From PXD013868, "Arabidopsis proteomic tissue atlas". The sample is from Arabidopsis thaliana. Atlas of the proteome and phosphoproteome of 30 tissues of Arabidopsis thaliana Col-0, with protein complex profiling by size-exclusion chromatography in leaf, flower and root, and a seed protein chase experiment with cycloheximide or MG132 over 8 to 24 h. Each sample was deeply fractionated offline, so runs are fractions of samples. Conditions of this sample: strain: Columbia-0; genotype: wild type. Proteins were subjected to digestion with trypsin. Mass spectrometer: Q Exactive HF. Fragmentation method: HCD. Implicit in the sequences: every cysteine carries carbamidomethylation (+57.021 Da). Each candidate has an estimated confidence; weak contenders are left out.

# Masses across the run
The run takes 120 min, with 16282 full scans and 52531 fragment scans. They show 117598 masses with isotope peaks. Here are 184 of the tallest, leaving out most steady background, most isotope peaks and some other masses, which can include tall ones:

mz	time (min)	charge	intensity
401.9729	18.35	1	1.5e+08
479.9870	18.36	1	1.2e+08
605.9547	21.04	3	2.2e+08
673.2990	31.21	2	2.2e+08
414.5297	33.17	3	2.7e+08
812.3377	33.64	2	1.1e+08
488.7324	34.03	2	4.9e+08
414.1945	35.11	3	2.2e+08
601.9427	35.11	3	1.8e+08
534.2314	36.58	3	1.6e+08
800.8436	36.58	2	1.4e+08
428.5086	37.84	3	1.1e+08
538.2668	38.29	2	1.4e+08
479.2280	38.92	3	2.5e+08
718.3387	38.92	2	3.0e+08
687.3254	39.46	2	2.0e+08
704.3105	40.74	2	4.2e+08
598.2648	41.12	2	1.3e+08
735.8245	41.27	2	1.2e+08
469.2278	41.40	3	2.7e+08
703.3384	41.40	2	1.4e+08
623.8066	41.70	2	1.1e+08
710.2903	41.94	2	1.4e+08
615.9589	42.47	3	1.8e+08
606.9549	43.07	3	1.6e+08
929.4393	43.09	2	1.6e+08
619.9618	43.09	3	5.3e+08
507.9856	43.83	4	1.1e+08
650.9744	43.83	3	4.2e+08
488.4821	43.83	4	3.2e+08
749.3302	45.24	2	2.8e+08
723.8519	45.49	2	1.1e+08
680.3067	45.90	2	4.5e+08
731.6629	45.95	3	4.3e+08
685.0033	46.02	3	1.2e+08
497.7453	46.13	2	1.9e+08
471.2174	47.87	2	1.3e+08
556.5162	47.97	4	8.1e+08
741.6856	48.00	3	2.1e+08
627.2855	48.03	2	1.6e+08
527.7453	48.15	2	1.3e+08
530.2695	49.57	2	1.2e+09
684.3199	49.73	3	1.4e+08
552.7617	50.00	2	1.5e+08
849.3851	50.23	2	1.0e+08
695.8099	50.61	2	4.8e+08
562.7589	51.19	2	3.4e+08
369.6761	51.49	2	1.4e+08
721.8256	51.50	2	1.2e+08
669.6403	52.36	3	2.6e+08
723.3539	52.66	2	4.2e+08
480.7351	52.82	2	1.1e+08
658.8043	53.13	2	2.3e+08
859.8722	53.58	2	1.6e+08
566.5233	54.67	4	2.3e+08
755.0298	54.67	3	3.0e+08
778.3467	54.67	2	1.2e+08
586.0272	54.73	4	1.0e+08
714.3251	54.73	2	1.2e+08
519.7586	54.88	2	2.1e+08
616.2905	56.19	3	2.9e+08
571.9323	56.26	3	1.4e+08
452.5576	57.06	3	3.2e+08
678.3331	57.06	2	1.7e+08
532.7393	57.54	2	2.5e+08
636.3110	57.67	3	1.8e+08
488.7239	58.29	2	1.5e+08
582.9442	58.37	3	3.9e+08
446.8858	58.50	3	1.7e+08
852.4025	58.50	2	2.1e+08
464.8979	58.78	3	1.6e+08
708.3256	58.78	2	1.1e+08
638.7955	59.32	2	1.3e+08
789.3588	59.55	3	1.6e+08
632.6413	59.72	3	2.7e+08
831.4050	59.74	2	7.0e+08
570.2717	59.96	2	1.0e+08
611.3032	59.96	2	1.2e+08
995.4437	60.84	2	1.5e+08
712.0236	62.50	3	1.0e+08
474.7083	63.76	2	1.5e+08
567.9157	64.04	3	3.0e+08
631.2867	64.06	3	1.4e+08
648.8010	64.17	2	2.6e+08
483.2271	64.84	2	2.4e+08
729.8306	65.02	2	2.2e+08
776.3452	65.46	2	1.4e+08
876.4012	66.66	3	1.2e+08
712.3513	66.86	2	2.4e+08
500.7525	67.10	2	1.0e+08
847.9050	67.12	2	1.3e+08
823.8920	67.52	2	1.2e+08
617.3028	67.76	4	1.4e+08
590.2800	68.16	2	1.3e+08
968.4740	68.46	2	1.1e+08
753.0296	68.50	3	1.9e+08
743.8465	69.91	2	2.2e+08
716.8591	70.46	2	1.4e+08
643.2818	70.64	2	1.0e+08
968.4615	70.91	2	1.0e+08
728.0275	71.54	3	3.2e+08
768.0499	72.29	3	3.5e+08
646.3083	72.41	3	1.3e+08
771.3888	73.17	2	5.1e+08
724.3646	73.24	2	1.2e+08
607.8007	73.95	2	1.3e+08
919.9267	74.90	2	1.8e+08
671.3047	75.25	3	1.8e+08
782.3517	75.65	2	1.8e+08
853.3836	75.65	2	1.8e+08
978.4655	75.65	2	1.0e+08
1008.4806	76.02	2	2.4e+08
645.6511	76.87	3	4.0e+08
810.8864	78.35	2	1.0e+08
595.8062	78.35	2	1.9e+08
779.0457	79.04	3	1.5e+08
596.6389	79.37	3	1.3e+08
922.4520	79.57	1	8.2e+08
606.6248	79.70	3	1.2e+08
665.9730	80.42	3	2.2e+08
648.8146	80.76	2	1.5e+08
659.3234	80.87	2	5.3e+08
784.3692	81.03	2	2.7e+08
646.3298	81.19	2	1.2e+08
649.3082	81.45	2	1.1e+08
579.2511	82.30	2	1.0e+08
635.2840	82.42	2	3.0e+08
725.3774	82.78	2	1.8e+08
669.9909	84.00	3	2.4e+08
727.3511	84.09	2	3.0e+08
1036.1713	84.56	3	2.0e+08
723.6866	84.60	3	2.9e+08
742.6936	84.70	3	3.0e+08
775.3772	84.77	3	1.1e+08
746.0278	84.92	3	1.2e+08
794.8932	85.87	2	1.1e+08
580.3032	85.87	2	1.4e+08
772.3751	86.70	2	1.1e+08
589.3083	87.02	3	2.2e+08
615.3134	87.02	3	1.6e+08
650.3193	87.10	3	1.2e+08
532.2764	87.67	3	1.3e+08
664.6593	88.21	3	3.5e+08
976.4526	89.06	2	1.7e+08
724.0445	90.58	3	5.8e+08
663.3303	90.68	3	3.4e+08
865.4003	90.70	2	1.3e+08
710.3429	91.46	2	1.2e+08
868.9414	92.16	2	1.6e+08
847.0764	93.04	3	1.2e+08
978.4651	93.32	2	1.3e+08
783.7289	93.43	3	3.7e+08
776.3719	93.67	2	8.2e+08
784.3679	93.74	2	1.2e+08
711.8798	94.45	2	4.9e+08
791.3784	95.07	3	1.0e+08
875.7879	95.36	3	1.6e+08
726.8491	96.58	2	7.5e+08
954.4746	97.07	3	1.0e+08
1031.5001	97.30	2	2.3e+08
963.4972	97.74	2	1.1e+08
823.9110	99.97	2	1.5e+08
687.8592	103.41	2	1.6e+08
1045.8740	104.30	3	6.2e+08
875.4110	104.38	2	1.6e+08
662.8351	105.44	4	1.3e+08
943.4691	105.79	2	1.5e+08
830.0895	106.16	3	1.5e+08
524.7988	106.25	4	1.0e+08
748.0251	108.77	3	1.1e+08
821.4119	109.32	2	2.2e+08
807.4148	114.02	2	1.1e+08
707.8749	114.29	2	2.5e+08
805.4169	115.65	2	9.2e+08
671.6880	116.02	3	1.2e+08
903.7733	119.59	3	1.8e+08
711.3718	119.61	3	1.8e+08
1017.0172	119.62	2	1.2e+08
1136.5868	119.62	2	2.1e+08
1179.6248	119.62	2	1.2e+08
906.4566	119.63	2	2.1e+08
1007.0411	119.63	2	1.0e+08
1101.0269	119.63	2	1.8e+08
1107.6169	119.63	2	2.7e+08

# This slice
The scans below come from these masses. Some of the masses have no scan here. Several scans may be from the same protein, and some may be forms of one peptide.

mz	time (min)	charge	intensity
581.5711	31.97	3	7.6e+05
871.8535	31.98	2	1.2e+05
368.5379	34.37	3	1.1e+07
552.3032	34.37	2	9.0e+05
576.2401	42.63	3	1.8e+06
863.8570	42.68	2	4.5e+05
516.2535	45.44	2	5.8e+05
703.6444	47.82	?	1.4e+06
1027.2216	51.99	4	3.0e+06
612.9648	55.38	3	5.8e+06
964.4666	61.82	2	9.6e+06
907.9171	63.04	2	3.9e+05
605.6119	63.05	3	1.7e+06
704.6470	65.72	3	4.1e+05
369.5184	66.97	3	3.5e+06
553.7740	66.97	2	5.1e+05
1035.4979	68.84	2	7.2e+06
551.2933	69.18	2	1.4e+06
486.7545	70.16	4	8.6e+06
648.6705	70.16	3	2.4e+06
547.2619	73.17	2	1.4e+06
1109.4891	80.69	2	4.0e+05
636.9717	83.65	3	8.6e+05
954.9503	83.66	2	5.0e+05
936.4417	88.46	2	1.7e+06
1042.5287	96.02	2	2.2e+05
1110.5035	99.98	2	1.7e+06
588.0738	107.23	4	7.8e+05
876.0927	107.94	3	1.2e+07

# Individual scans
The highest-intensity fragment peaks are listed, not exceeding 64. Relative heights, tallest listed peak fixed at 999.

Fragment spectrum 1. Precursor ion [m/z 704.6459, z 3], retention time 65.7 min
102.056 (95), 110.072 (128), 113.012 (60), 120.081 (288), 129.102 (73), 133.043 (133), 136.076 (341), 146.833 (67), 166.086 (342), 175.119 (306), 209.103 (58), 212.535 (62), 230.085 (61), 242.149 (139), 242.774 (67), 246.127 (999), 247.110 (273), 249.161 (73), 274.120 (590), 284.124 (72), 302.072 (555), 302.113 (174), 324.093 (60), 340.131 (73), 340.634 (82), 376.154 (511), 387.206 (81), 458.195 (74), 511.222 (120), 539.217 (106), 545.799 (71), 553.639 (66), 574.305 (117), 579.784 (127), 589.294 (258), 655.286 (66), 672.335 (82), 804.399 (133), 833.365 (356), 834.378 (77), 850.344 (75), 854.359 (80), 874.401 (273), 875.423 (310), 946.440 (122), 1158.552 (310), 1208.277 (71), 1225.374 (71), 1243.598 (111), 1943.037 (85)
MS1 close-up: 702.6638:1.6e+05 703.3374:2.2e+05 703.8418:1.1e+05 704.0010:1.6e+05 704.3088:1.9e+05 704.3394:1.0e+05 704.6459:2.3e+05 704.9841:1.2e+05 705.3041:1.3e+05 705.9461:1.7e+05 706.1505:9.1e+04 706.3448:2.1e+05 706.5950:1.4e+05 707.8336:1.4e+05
Best match: CIIQYDCPGEATEYVHR at M+1
Conf.: 75%
Also possible: CIIQ[Deamidated]YDCPGEATEYVHR - 15%
Source protein: DEAD-box ATP-dependent RNA helicase 17 (RH17, Q7XJN0)
Ions assigned for the leading candidate: [(102.056, "imm(E)"), (110.072, "imm(H)"), (133.043, "a1"), (136.076, "imm(Y)"), (175.119, "y1"), (242.149, "IQ internal"), (246.127, "a2"), (274.120, "b2"), (284.124, "PGE internal"), (387.206, "b3"), (574.305, "y4"), (579.784, "y10²⁺"), (804.399, "y6"), (854.359, "y14-NH3²⁺"), (875.423, "y7"), (1158.552, "y10")]

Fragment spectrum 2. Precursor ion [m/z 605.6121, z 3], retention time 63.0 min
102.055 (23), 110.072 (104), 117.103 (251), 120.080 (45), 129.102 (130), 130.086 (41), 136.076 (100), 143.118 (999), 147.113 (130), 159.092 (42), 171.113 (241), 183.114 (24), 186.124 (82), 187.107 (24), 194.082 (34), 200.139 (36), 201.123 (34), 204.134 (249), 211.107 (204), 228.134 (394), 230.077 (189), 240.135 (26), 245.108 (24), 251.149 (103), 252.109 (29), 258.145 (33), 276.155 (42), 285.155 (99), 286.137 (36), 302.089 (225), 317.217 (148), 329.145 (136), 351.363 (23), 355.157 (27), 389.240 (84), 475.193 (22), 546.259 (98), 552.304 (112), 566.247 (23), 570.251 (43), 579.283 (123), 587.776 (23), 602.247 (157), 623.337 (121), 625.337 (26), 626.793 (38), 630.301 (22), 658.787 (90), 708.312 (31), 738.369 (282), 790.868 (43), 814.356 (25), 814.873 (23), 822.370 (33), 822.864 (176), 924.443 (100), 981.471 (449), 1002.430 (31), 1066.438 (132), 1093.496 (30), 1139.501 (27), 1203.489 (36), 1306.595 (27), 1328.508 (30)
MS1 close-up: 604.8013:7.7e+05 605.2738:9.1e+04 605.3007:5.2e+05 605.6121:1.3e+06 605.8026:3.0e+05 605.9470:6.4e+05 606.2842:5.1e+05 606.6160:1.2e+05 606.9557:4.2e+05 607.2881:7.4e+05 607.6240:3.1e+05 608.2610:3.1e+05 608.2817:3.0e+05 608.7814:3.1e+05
Best match: GLDNVLHNEEDM[Oxidation]DIGK
Conf.: 99%
Source protein: Protein FAR-RED ELONGATED HYPOCOTYL 3 (FHY3, Q9LIE5)
Ions assigned: [(102.055, "imm(E)"), (110.072, "imm(H)"), (129.102, "y1-H2O"), (130.086, "y1-NH3"), (143.118, "a2"), (147.113, "y1"), (171.113, "b2"), (186.124, "y2-H2O"), (187.107, "y2-NH3"), (204.134, "y2"), (230.077, "DN internal"), (251.149, "LH internal"), (252.109, "HN internal"), (258.145, "a3"), (286.137, "b3"), (317.217, "y3"), (329.145, "DNV internal"), (570.251, "y10-CH4SO²⁺"), (579.283, "y5"), (602.247, "y10²⁺"), (626.793, "y11-CH4SO²⁺"), (658.787, "y11²⁺"), (814.356, "y14-NH3²⁺"), (822.864, "y14²⁺"), (1002.430, "y9-CH4SO"), (1066.438, "y9"), (1139.501, "y10-CH4SO"), (1203.489, "y10")]

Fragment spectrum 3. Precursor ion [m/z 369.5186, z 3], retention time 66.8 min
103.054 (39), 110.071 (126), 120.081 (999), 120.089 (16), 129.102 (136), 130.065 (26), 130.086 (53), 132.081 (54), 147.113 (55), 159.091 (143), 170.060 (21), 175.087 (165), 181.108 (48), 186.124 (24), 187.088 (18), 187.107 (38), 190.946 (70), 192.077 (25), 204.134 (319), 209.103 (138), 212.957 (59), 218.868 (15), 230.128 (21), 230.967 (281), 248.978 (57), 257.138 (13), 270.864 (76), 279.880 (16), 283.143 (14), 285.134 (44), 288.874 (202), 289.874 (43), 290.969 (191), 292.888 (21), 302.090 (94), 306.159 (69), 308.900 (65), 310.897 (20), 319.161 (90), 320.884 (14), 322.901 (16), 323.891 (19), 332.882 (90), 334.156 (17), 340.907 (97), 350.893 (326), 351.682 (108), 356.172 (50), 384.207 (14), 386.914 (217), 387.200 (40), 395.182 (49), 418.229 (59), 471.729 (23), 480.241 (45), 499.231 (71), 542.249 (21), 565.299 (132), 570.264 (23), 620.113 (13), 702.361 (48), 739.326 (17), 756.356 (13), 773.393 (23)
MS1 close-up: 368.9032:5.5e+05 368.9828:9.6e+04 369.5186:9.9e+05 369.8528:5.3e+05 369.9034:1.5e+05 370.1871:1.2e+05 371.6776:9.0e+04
Best match: FWAHFVDGK
Conf.: 99%
Source protein: Glutathione S-transferase U12 (GSTU12, Q6NMS0)
Ions assigned: [(110.071, "imm(H)"), (120.081, "imm(F)"), (129.102, "y1-H2O"), (130.086, "y1-NH3"), (147.113, "y1"), (159.091, "imm(W)"), (181.108, "AH-CO internal"), (186.124, "y2-H2O"), (187.107, "y2-NH3"), (204.134, "y2"), (209.103, "AH internal"), (257.138, "HF-CO internal"), (285.134, "HF internal"), (306.159, "a2"), (319.161, "y3"), (334.156, "b2"), (351.682, "y6²⁺"), (356.172, "AHF internal"), (387.200, "y7²⁺"), (395.182, "WAH internal"), (418.229, "y4"), (471.729, "y8-NH3²⁺"), (480.241, "y8²⁺"), (499.231, "HFVD internal"), (542.249, "b4"), (565.299, "y5"), (702.361, "y6"), (773.393, "y7")]

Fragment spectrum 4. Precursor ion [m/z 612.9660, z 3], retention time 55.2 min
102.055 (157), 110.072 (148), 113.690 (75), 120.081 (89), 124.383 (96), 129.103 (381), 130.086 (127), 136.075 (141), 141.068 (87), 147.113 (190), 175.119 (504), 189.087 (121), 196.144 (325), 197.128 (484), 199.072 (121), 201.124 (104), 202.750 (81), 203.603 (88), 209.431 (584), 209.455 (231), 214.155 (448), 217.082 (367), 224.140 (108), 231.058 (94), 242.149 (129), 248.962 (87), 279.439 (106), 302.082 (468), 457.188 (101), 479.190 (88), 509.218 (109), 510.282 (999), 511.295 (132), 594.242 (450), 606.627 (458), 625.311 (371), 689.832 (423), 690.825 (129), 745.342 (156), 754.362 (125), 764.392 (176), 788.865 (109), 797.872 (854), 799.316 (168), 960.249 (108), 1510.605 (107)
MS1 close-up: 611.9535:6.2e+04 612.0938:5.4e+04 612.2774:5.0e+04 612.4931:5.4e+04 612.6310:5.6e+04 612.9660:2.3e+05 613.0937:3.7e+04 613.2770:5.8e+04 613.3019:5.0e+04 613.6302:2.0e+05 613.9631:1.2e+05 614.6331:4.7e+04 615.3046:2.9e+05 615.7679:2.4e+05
Best match: QLSEEDDVRPTLYDR at M+1
Conf.: 99%
Source protein: hypothetical protein (At3g55960, A0A654FG71)
Ions assigned: [(102.055, "imm(E)"), (136.075, "imm(Y)"), (175.119, "y1"), (189.087, "SE-CO internal"), (199.072, "SE-H2O internal"), (201.124, "LS internal"), (214.155, "a2"), (217.082, "SE internal"), (224.140, "b2-H2O"), (242.149, "b2"), (510.282, "y8²⁺"), (606.627, "prec-H2O³⁺"), (625.311, "y10²⁺"), (689.832, "y11²⁺"), (745.342, "y12-H2O²⁺"), (754.362, "y12²⁺"), (764.392, "y6"), (788.865, "y13-H2O²⁺"), (797.872, "y13²⁺"), (799.316, "b7-H2O")]

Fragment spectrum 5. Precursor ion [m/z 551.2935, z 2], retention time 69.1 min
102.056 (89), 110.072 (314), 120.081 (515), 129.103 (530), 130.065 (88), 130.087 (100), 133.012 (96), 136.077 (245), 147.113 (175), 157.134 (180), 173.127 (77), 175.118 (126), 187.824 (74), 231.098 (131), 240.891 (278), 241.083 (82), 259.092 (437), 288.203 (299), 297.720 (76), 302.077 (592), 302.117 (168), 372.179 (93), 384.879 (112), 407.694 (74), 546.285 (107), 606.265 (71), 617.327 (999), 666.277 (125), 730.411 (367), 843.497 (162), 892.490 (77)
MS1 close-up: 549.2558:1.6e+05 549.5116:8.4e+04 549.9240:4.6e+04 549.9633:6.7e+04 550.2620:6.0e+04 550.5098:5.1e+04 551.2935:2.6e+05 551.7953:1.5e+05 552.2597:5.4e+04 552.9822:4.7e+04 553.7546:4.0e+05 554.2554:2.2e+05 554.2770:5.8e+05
Best match: EELIAEELR
Conf.: 99%
Source protein: Kinesin-like protein KIN-12E (KIN12E, F4J1U4)
Ions assigned: [(102.056, "a1"), (175.118, "y1"), (231.098, "a2"), (241.083, "b2-H2O"), (259.092, "b2"), (288.203, "y2"), (372.179, "b3"), (546.285, "y4"), (617.327, "y5"), (730.411, "y6"), (843.497, "y7")]

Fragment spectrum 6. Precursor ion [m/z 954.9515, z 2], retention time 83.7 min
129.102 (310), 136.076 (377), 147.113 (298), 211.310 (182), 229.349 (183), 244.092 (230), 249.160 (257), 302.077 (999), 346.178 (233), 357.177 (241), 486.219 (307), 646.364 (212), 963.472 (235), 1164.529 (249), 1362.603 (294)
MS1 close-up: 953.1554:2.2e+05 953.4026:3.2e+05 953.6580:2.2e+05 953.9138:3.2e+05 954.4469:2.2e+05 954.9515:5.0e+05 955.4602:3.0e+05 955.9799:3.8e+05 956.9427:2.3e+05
Best match: NELEMKGDEIETLMEK
Conf.: 90%
Source protein: COP1-interactive protein 1 (CIP1, F4JZY1)
Ions assigned: [(129.102, "y1-H2O"), (147.113, "y1"), (244.092, "b2"), (346.178, "TLM internal"), (357.177, "b3"), (486.219, "b4")]

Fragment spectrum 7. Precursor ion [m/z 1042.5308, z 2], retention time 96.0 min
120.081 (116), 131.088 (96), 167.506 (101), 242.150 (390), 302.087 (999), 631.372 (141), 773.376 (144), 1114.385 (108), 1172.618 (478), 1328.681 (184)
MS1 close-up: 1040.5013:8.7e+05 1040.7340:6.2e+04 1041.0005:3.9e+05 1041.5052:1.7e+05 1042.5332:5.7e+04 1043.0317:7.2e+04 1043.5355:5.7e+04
Best match: IQLGNDDGVEPESVLTELR
Conf.: 60%
Source protein: hypothetical protein (At5g09630, A0A178U7Q2), if the peptide is right
Ions assigned: [(242.150, "b2"), (631.372, "y5"), (1172.618, "y10"), (1328.681, "y12")]

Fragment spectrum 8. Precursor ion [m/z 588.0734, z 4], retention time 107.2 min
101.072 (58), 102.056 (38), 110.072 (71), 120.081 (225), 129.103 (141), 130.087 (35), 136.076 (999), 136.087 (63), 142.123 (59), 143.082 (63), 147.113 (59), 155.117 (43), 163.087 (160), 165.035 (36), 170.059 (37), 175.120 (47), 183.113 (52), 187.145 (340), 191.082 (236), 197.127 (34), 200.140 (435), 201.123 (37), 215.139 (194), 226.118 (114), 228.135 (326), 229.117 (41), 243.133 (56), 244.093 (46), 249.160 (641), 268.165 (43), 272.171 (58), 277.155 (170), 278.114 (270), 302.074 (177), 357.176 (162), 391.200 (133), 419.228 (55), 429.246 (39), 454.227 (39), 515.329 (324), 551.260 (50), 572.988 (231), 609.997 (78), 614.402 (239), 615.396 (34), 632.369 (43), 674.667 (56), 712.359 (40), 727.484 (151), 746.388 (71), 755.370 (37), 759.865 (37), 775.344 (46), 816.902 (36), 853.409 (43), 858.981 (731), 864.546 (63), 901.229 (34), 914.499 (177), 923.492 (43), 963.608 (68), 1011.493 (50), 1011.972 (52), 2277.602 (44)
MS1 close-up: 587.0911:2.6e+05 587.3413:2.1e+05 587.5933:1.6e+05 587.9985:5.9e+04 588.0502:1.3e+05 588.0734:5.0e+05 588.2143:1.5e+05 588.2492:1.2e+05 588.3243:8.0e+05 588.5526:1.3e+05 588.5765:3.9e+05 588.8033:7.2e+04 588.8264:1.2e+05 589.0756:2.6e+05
Best match: IYNIEPQVEHYVHLVGILGR
Conf.: 99%
Source protein: Pentatricopeptide repeat-containing protein At5g52850, chloroplastic (PCMP-H31, Q9FLX6)
Ions assigned: [(101.072, "imm(Q)"), (102.056, "imm(E)"), (110.072, "imm(H)"), (136.076, "imm(Y)"), (175.120, "y1"), (200.140, "NI-CO internal"), (201.123, "VE-CO internal"), (215.139, "IE-CO internal"), (226.118, "PQ internal"), (228.135, "NI internal"), (229.117, "VE internal"), (243.133, "IE internal"), (249.160, "a2"), (277.155, "b2"), (278.114, "YN internal"), (357.176, "NIE internal"), (391.200, "b3"), (454.227, "NIEP internal"), (515.329, "y5"), (572.988, "y15³⁺"), (614.402, "y6"), (632.369, "y11²⁺"), (712.359, "b6-H2O"), (727.484, "y7"), (858.981, "y15²⁺"), (864.546, "y8"), (914.499, "y16-H2O²⁺"), (923.492, "y16²⁺"), (963.608, "y9")]

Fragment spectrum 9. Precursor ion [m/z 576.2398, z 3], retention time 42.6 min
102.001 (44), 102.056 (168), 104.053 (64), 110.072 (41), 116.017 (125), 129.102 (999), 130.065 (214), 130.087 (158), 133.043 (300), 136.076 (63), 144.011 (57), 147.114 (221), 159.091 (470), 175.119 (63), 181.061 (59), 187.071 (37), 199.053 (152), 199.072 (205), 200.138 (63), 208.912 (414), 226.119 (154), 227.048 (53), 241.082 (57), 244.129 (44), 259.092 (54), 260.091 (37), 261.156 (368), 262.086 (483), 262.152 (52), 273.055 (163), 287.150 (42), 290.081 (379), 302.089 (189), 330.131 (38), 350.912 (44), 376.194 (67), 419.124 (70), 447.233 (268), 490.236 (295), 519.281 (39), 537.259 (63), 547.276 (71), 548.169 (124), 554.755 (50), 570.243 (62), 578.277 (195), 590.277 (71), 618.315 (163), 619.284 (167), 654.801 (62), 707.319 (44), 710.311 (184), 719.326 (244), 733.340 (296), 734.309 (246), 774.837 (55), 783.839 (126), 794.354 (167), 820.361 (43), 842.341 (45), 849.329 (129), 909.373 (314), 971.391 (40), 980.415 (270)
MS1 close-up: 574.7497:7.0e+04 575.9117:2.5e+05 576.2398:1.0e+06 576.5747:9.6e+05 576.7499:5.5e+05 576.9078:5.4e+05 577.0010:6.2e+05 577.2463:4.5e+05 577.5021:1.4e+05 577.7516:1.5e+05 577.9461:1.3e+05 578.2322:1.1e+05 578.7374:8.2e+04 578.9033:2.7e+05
Best match: CEEEAKADSEMWNK
Conf.: 99%
Source protein: Protein FAR-RED ELONGATED HYPOCOTYL 3 (FHY3, Q9LIE5)
Ions assigned: [(102.056, "imm(E)"), (104.053, "imm(M)"), (129.102, "y1-H2O"), (130.087, "y1-NH3"), (133.043, "a1"), (147.114, "y1"), (159.091, "imm(W)"), (187.071, "AD internal"), (200.138, "AK internal"), (241.082, "EE-H2O internal"), (244.129, "y2-NH3"), (259.092, "EE internal"), (261.156, "y2"), (262.086, "a2"), (290.081, "b2"), (330.131, "EEA internal"), (419.124, "b3"), (447.233, "y3"), (548.169, "b4"), (554.755, "y9²⁺"), (570.243, "prec-H2O³⁺"), (578.277, "y4"), (590.277, "y10²⁺"), (654.801, "y11²⁺"), (707.319, "y5"), (710.311, "y12-H2O²⁺"), (719.326, "y12²⁺"), (774.837, "y13-H2O²⁺"), (783.839, "y13²⁺"), (794.354, "y6"), (909.373, "y7"), (980.415, "y8")]

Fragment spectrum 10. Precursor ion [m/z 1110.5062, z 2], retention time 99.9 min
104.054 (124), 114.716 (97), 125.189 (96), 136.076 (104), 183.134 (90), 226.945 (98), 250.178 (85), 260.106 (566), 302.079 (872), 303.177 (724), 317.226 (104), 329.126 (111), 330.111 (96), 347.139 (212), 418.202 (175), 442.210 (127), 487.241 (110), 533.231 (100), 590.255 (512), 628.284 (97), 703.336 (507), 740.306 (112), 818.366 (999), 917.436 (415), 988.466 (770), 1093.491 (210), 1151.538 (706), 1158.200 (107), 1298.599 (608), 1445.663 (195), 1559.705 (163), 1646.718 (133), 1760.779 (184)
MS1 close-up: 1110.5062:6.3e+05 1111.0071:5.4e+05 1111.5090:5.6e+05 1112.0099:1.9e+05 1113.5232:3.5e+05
Best match: MQSLNSNFFYAVDLGDDQR
Conf.: 99%
Source protein: Protein FAR-RED ELONGATED HYPOCOTYL 3 (FHY3, Q9LIE5)
Ions assigned: [(104.054, "imm(M)"), (136.076, "imm(Y)"), (260.106, "b2"), (303.177, "y2"), (329.126, "b3-H2O"), (330.111, "b3-NH3"), (347.139, "b3"), (418.202, "y3"), (442.210, "b4-H2O"), (533.231, "y4"), (590.255, "y5"), (703.336, "y6"), (818.366, "y7"), (917.436, "y8"), (988.466, "y9"), (1151.538, "y10"), (1298.599, "y11"), (1445.663, "y12"), (1559.705, "y13"), (1646.718, "y14"), (1760.779, "y15")]

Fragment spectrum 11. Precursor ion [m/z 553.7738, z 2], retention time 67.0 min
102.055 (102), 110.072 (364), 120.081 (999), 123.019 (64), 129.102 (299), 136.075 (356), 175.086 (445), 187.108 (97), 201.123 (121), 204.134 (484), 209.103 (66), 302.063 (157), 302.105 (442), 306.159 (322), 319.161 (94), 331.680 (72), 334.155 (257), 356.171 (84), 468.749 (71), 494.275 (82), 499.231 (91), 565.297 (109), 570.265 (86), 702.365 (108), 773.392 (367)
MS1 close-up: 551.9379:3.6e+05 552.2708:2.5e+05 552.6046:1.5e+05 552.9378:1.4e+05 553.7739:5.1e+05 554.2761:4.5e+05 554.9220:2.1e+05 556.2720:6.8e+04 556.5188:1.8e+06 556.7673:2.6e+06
The same neutral mass as scan 3, in a different charge state and at about the same time. Shared peaks include that scan's b2, y2, y3, y5, y6 and y7.
Best match: FWAHFVDGK
Conf.: 99%
Source protein: Glutathione S-transferase U12 (GSTU12, Q6NMS0)
Ions assigned: [(110.072, "imm(H)"), (120.081, "imm(F)"), (129.102, "y1-H2O"), (187.108, "y2-NH3"), (204.134, "y2"), (209.103, "AH internal"), (306.159, "a2"), (319.161, "y3"), (334.155, "b2"), (356.171, "AHF internal"), (499.231, "HFVD internal"), (565.297, "y5"), (702.365, "y6"), (773.392, "y7")]

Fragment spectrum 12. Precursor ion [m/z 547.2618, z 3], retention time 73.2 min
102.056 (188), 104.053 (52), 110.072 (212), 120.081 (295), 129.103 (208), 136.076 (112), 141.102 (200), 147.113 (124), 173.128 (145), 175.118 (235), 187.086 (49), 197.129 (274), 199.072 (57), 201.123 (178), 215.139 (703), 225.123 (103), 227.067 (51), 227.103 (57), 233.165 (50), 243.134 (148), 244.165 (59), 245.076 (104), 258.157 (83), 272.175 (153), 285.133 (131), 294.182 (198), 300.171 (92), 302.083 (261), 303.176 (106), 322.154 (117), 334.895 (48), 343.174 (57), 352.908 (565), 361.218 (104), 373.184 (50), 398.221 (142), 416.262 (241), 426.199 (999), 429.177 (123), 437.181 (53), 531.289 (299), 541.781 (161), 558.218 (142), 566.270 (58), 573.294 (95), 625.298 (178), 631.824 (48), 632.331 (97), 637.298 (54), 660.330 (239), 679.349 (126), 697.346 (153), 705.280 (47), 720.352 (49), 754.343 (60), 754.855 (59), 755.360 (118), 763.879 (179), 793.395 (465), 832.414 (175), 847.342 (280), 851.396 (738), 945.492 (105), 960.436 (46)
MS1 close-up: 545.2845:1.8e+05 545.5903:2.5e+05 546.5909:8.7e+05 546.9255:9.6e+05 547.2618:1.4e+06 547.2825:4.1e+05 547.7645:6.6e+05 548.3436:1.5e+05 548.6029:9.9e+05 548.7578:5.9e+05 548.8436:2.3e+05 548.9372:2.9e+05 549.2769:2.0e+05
Best match: EDMFRGEIEDLQR at M+2
Conf.: 99%
Source protein: Golgin candidate 5 (GC5, Q0WVL7)
Ions assigned: [(102.056, "a1"), (104.053, "imm(M)"), (120.081, "imm(F)"), (175.118, "y1"), (227.067, "b2-H2O"), (245.076, "b2"), (303.176, "y2"), (322.154, "y5-NH3²⁺"), (343.174, "RGE internal"), (416.262, "y3"), (531.289, "y4"), (631.824, "y10²⁺"), (632.331, "y10²⁺ M+1"), (660.330, "y5"), (697.346, "y11²⁺"), (754.855, "y12²⁺"), (755.360, "y12²⁺ M+1"), (847.342, "b7-H2O")]

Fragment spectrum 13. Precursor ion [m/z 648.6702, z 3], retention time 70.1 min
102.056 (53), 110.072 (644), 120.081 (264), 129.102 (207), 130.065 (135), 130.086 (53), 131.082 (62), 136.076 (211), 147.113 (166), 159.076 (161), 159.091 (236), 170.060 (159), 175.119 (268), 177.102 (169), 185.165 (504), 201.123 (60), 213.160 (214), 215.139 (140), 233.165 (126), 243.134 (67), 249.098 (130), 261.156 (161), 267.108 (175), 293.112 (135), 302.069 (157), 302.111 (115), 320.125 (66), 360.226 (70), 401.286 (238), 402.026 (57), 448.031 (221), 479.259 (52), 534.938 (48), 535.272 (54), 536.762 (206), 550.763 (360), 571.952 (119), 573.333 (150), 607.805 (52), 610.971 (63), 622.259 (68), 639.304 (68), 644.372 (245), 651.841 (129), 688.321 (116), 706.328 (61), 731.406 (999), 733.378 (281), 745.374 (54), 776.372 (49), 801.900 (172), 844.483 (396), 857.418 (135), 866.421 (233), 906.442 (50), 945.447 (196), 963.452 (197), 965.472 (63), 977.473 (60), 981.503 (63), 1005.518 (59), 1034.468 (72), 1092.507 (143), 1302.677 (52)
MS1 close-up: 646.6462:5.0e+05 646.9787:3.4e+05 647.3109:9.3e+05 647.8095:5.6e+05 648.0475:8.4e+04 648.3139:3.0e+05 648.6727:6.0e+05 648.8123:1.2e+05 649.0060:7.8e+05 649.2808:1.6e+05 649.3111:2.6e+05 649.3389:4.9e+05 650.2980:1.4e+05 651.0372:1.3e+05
Best match: IVEHYGYTHLSAGDLLR
Conf.: 99%
Source protein: UMP-CMP kinase 3 (UMK3, O04905)
Ions assigned: [(102.056, "imm(E)"), (110.072, "imm(H)"), (131.082, "SA-CO internal"), (136.076, "imm(Y)"), (159.076, "SA internal"), (175.119, "y1"), (185.165, "a2"), (201.123, "LS internal"), (213.160, "b2"), (249.098, "EH-H2O internal"), (267.108, "EH internal"), (401.286, "y3"), (479.259, "b4"), (534.938, "y14³⁺"), (535.272, "y14³⁺ M+1"), (550.763, "b9²⁺"), (573.333, "y5"), (610.971, "y16³⁺"), (644.372, "y6"), (651.841, "y12²⁺"), (731.406, "y7"), (733.378, "y13²⁺"), (801.900, "y14²⁺"), (844.483, "y8"), (857.418, "y15-H2O²⁺"), (866.421, "y15²⁺"), (945.447, "b8-H2O"), (963.452, "b8"), (1302.677, "y12")]

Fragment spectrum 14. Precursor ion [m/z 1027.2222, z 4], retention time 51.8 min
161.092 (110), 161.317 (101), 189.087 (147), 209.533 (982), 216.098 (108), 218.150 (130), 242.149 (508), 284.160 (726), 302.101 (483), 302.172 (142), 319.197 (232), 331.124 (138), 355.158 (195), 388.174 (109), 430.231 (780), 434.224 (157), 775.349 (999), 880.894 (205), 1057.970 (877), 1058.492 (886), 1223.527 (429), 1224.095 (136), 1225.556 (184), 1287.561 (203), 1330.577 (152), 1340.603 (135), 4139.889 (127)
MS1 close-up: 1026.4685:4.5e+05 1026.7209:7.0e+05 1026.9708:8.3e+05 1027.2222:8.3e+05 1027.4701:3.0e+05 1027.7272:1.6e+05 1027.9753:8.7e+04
Best match: TSLQPNEKLEMTASQDSQPEQPKSEAEESQPEDSEAK at M+3
Conf.: 85%
Source protein: Golgin candidate 5 (GC5, Q0WVL7)
Ions assigned: [(161.092, "a2"), (189.087, "b2"), (216.098, "SQ internal"), (218.150, "y2"), (242.149, "LQ internal"), (284.160, "b3-H2O"), (302.172, "b3"), (331.124, "SQD internal"), (355.158, "QPE internal"), (388.174, "y7²⁺"), (430.231, "b4"), (434.224, "y4"), (775.349, "y7"), (880.894, "y16²⁺"), (1057.970, "y19²⁺"), (1330.577, "y24²⁺")]

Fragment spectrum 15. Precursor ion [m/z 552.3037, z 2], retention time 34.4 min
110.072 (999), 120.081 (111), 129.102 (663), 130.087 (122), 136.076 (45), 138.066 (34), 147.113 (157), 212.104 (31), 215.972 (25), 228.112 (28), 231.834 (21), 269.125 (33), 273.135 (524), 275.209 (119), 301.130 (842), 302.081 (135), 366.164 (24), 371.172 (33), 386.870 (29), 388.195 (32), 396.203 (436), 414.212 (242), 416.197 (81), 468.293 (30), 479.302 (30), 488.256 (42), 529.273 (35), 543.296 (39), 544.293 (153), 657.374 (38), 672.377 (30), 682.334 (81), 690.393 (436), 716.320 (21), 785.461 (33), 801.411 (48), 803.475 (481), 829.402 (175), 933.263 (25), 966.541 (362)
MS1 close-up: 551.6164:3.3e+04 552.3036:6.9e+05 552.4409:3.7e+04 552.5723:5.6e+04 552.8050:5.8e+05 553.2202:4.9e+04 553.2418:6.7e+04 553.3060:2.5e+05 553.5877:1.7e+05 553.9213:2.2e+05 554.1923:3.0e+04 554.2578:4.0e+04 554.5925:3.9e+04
Best match: HYLPNGFKK
Conf.: 99%
Source protein: Large ribosomal subunit protein eL32y (RPL32B, Q9FHG2) (or a close relative)
Ions assigned: [(110.072, "imm(H)"), (120.081, "imm(F)"), (129.102, "y1-H2O"), (130.087, "y1-NH3"), (136.076, "imm(Y)"), (147.113, "y1"), (212.104, "PN internal"), (269.125, "PNG internal"), (273.135, "a2"), (275.209, "y2"), (301.130, "b2"), (396.203, "b3-H2O"), (414.212, "b3"), (479.302, "y4"), (543.296, "prec-H2O²⁺"), (682.334, "b6"), (690.393, "y6"), (803.475, "y7"), (829.402, "b7"), (966.541, "y8")]

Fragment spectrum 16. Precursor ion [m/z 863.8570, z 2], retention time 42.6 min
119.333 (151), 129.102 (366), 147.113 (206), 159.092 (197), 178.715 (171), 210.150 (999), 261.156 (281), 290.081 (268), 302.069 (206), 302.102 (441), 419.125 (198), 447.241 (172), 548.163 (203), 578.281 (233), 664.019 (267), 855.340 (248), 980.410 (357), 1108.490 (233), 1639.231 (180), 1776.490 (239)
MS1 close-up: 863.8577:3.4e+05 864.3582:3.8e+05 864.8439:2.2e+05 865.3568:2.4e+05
Same neutral mass as scan 9, at another charge and at about the same time. Shared peaks include that scan's b2, b3, b4, y1, y2, y3, y4 and y8.
Best match: CEEEAKADSEMWNK
Conf.: 99%
Source protein: Protein FAR-RED ELONGATED HYPOCOTYL 3 (FHY3, Q9LIE5)
Ions assigned: [(129.102, "y1-H2O"), (147.113, "y1"), (159.092, "imm(W)"), (261.156, "y2"), (290.081, "b2"), (419.125, "b3"), (447.241, "y3"), (548.163, "b4"), (578.281, "y4"), (855.340, "prec-NH3²⁺"), (980.410, "y8"), (1108.490, "y9")]

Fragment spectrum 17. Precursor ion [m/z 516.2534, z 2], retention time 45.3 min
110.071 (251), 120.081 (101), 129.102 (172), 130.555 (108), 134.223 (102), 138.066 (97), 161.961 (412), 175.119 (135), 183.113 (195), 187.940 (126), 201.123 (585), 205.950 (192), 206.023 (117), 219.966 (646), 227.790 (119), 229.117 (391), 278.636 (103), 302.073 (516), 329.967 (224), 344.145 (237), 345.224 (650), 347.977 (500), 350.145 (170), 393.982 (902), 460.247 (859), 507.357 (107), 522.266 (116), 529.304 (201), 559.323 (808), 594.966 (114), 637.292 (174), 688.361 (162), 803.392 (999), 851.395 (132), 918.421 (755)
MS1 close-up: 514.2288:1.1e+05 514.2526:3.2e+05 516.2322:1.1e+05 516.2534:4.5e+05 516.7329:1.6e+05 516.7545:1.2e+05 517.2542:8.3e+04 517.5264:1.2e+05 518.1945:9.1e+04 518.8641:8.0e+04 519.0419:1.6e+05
Best match: LDDEVN[Deamidated]GLR
Conf.: 99%
Source protein: COP1-interactive protein 1 (CIP1, F4JZY1)
Ions assigned: [(175.119, "y1"), (201.123, "a2"), (229.117, "b2"), (344.145, "b3"), (345.224, "y3"), (460.247, "y4"), (559.323, "y5"), (688.361, "y6"), (803.392, "y7"), (918.421, "y8")]

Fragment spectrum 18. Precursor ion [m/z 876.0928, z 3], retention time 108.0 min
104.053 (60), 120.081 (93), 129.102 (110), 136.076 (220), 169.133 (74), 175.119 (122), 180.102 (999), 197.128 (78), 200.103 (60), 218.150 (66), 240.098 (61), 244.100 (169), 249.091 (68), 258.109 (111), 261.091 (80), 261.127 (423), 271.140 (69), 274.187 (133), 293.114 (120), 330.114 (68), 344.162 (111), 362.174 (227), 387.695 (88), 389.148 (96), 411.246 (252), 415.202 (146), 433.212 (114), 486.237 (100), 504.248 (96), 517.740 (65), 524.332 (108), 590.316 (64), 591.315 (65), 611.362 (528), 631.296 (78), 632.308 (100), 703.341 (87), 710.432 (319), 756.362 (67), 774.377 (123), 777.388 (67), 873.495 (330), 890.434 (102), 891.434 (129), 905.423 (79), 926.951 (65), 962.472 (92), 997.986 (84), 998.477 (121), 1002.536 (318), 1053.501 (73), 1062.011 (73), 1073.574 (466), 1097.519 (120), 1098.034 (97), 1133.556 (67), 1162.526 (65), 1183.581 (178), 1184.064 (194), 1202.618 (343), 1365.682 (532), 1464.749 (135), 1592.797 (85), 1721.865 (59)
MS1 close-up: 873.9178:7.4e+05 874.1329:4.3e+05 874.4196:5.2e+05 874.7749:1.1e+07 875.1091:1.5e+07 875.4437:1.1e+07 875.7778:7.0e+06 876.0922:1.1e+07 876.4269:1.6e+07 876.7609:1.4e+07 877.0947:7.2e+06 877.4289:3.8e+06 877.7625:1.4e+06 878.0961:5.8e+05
Best match: LM[Oxidation]TAAQAAMEQVYEAEYVSLHVR
Conf.: 99%
Source protein: N-terminal acetyltransferase A complex catalytic subunit NAA10 (NAA10, Q9FKI4)
Ions assigned: [(104.053, "imm(M)"), (136.076, "imm(Y)"), (175.119, "y1"), (197.128, "b2-CH4SO"), (200.103, "AQ internal"), (240.098, "EQ-H2O internal"), (249.091, "M[Oxidation]T internal"), (258.109, "EQ internal"), (261.091, "ME internal"), (261.127, "b2"), (271.140, "AAQ internal"), (274.187, "y2"), (293.114, "YE internal"), (344.162, "b3-H2O"), (362.174, "b3"), (389.148, "MEQ internal"), (411.246, "y3"), (415.202, "b4-H2O"), (433.212, "b4"), (486.237, "b5-H2O"), (504.248, "b5"), (524.332, "y4"), (611.362, "y5"), (632.308, "b6"), (703.341, "b7"), (710.432, "y6"), (774.377, "b8"), (873.495, "y7"), (905.423, "b9"), (926.951, "y15²⁺"), (962.472, "y16²⁺"), (997.986, "y17²⁺"), (1002.536, "y8"), (1053.501, "y18-NH3²⁺"), (1062.011, "y18²⁺"), (1073.574, "y9"), (1162.526, "b11"), (1183.581, "y21²⁺"), (1202.618, "y10"), (1365.682, "y11"), (1464.749, "y12"), (1592.797, "y13"), (1721.865, "y14")]

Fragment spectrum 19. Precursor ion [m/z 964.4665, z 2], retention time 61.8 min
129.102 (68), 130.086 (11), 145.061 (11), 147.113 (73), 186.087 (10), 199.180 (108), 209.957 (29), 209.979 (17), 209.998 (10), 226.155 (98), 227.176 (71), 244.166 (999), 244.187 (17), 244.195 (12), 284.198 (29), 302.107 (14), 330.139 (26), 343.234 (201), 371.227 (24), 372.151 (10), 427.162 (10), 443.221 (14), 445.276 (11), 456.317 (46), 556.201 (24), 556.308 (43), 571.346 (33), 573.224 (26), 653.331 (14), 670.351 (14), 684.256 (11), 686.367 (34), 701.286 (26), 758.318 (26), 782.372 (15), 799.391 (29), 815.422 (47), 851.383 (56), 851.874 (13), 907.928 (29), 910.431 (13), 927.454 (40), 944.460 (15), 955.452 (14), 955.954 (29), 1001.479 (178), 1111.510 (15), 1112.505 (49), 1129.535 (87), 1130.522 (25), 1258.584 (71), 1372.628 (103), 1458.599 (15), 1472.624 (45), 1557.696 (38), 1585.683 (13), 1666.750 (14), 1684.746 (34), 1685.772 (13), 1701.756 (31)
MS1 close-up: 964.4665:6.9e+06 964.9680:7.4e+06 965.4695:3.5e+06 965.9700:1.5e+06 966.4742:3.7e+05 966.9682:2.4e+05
Best match: LLGSGQNEQGEEDDIVPK
Conf.: 99%
Source protein: DEAD-box ATP-dependent RNA helicase 17 (RH17, Q7XJN0)
Ions assigned: [(129.102, "y1-H2O"), (130.086, "y1-NH3"), (145.061, "GS internal"), (147.113, "y1"), (186.087, "GQ internal"), (199.180, "a2"), (226.155, "y2-H2O"), (227.176, "b2"), (244.166, "y2"), (284.198, "b3"), (330.139, "GSGQ internal"), (343.234, "y3"), (371.227, "b4"), (372.151, "QNE internal"), (456.317, "y4"), (556.308, "b6"), (571.346, "y5"), (653.331, "b7-NH3"), (670.351, "b7"), (686.367, "y6"), (782.372, "b8-NH3"), (799.391, "b8"), (815.422, "y7"), (851.383, "y16²⁺"), (907.928, "y17²⁺"), (910.431, "b9-NH3"), (927.454, "b9"), (944.460, "y8"), (955.452, "prec-H2O²⁺"), (955.954, "prec-NH3²⁺"), (1001.479, "y9"), (1111.510, "y10-H2O"), (1112.505, "y10-NH3"), (1129.535, "y10"), (1258.584, "y11"), (1372.628, "y12"), (1472.624, "b14"), (1557.696, "y14"), (1585.683, "b15"), (1666.750, "b16-H2O"), (1684.746, "b16"), (1701.756, "y16")]

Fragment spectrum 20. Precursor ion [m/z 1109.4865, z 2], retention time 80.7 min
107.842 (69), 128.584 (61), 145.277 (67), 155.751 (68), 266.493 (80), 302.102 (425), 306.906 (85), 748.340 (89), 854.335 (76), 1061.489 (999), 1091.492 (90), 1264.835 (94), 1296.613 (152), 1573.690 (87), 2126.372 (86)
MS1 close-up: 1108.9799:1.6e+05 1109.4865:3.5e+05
Best match: unknown

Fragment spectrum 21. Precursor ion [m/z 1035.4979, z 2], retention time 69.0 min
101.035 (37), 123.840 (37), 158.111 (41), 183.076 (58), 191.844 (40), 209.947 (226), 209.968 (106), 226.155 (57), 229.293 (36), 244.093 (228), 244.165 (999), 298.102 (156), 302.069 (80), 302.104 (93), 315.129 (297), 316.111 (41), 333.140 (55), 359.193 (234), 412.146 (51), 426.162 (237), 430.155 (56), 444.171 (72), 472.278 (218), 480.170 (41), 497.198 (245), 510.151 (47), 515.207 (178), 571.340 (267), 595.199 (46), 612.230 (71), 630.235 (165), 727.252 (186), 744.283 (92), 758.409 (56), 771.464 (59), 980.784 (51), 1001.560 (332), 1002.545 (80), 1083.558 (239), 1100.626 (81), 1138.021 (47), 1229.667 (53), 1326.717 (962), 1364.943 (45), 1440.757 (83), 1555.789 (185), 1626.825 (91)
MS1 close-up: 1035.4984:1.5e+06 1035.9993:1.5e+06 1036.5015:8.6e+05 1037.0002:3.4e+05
Best match: EADQADNPEVTETVVLDPK
Conf.: 99%
Source protein: Golgin candidate 5 (GC5, Q0WVL7)
Ions assigned: [(183.076, "b2-H2O"), (226.155, "y2-H2O"), (244.093, "DQ internal"), (244.165, "y2"), (298.102, "b3-H2O"), (315.129, "ADQ internal"), (316.111, "b3"), (359.193, "y3"), (426.162, "b4-H2O"), (430.155, "DQAD internal"), (444.171, "b4"), (472.278, "y4"), (497.198, "b5-H2O"), (515.207, "b5"), (571.340, "y5"), (612.230, "b6-H2O"), (630.235, "b6"), (727.252, "b7-NH3"), (744.283, "b7"), (771.464, "y7"), (1001.560, "y9"), (1100.626, "y10"), (1229.667, "y11"), (1326.717, "y12"), (1440.757, "y13"), (1555.789, "y14"), (1626.825, "y15")]

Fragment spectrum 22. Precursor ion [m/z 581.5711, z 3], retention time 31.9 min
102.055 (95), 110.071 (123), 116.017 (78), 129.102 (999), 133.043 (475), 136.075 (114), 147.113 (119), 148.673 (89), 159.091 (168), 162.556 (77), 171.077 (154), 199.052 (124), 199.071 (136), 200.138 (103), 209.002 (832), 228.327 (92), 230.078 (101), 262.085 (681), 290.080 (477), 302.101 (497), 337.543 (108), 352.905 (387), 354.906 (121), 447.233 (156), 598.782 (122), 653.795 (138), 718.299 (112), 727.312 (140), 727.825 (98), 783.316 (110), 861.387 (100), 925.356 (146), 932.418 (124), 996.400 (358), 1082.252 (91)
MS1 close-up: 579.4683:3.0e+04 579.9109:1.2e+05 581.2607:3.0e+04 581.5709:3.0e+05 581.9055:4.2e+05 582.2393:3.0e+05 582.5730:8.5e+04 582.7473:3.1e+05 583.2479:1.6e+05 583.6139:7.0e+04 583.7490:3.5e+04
Against scan 16, this peptide measures about 15.99 Da heavier. Recurring here: scan 16's b2, y1 and y3. Moved by the same mass: that scan's y8 to 996.400.
Best match: CEEEAKADSEM[Oxidation]WNK
Conf.: 90%
Source protein: Protein FAR-RED ELONGATED HYPOCOTYL 3 (FHY3, Q9LIE5)
Ions assigned: [(102.055, "imm(E)"), (129.102, "y1-H2O"), (133.043, "a1"), (147.113, "y1"), (159.091, "imm(W)"), (262.085, "a2"), (290.080, "b2"), (447.233, "y3"), (653.795, "y11-H2O²⁺"), (718.299, "y12-H2O²⁺"), (727.312, "y12²⁺"), (783.316, "y13-NH3²⁺"), (925.356, "y7"), (996.400, "y8")]

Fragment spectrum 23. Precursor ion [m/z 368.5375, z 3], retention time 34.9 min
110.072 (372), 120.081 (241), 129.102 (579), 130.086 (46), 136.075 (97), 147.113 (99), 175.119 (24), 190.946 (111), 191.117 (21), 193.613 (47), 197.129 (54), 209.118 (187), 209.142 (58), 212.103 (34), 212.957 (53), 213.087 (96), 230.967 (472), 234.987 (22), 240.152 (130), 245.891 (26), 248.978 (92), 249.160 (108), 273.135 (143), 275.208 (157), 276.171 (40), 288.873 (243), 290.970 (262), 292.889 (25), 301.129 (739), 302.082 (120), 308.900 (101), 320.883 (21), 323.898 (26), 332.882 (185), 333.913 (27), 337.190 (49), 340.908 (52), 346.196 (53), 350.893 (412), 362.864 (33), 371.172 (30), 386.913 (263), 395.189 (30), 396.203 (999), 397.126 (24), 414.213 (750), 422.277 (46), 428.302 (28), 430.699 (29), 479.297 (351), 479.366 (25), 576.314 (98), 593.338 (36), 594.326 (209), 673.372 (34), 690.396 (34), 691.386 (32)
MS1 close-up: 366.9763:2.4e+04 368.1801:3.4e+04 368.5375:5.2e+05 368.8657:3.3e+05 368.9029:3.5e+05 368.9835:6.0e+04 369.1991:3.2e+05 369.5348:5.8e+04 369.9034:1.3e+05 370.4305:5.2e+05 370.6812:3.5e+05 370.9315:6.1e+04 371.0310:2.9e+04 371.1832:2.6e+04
The same neutral mass as scan 15, at another charge and at about the same time. The peaks in common include scan 15's b2, b3, y1, y2, y4 and y6.
Best match: HYLPNGFKK
Conf.: 99%
Source protein: Large ribosomal subunit protein eL32y (RPL32B, Q9FHG2) (or a close relative)
Ions assigned: [(110.072, "imm(H)"), (120.081, "imm(F)"), (129.102, "y1-H2O"), (130.086, "y1-NH3"), (136.075, "imm(Y)"), (147.113, "y1"), (212.103, "PN internal"), (240.152, "y4²⁺"), (273.135, "a2"), (275.208, "y2"), (276.171, "FK internal"), (301.129, "b2"), (337.190, "y6-NH3²⁺"), (362.864, "prec-NH3³⁺"), (396.203, "b3-H2O"), (414.213, "b3"), (422.277, "y3"), (479.297, "y4"), (576.314, "y5-NH3"), (593.338, "y5"), (673.372, "y6-NH3"), (690.396, "y6")]

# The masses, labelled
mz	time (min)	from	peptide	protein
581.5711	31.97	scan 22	CEEEAKADSEM[Oxidation]WNK	FHY3
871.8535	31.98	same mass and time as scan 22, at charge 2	CEEEAKADSEM[Oxidation]WNK	FHY3
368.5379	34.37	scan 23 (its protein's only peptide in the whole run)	HYLPNGFKK	RPL32B (or a close relative) (rests on one peptide)
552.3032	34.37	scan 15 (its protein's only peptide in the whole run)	HYLPNGFKK	RPL32B (or a close relative) (rests on one peptide)
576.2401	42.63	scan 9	CEEEAKADSEMWNK	FHY3
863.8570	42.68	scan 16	CEEEAKADSEMWNK	FHY3
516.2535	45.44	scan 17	LDDEVN[Deamidated]GLR	CIP1
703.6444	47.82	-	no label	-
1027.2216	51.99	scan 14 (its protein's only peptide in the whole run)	TSLQPNEKLEMTASQDSQPEQPKSEAEESQPEDSEAK at M+3	GC5 (rests on one peptide)
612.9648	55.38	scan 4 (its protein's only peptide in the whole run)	QLSEEDDVRPTLYDR at M+1	hypothetical protein (A0A654FG71) (rests on one peptide)
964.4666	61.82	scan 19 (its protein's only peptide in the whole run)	LLGSGQNEQGEEDDIVPK	RH17 (rests on one peptide)
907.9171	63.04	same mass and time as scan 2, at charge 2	GLDNVLHNEEDM[Oxidation]DIGK	FHY3
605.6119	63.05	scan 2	GLDNVLHNEEDM[Oxidation]DIGK	FHY3
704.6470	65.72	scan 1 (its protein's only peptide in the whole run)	CIIQYDCPGEATEYVHR at M+1 (uncertain)	RH17 (rests on one peptide)
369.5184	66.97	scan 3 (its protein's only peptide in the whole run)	FWAHFVDGK	GSTU12 (rests on one peptide)
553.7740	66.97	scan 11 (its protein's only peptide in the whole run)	FWAHFVDGK	GSTU12 (rests on one peptide)
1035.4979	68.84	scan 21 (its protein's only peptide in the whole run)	EADQADNPEVTETVVLDPK	GC5 (rests on one peptide)
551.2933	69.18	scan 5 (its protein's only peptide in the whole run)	EELIAEELR	KIN12E (rests on one peptide)
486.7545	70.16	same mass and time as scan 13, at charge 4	IVEHYGYTHLSAGDLLR	UMK3
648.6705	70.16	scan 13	IVEHYGYTHLSAGDLLR	UMK3
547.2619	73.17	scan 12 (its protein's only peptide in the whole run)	EDMFRGEIEDLQR at M+2	GC5 (rests on one peptide)
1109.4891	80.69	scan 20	no label	-
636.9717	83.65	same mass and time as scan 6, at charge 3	NELEMKGDEIETLMEK	CIP1
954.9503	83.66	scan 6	NELEMKGDEIETLMEK	CIP1
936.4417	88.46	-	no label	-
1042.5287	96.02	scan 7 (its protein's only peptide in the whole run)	IQLGNDDGVEPESVLTELR (uncertain)	hypothetical protein (A0A178U7Q2), if the peptide is right (rests on one peptide)
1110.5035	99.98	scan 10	MQSLNSNFFYAVDLGDDQR	FHY3
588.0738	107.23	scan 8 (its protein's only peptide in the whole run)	IYNIEPQVEHYVHLVGILGR	PCMP-H31 (rests on one peptide)
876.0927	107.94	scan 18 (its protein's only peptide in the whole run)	LM[Oxidation]TAAQAAMEQVYEAEYVSLHVR	NAA10 (rests on one peptide)

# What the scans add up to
- Scans 1 and 19: 2 peptides of DEAD-box ATP-dependent RNA helicase 17 (RH17, Q7XJN0). These scans cover residues 207-224 and 420-436 of its 609 residues.
- Scans 2, 9, 10, 16 and 22: 3 peptides of Protein FAR-RED ELONGATED HYPOCOTYL 3 (FHY3, Q9LIE5). These scans cover residues 21-36, 245-263 and 490-503 of its 839 residues.
- Scans 6 and 17: 2 peptides of COP1-interactive protein 1 (CIP1, F4JZY1). These scans cover residues 1151-1159 and 1377-1392 of its 1586 residues.
- Scans 12, 14 and 21: 3 peptides of Golgin candidate 5 (GC5, Q0WVL7). These scans cover residues 127-145, 173-209 and 588-600 of its 956 residues.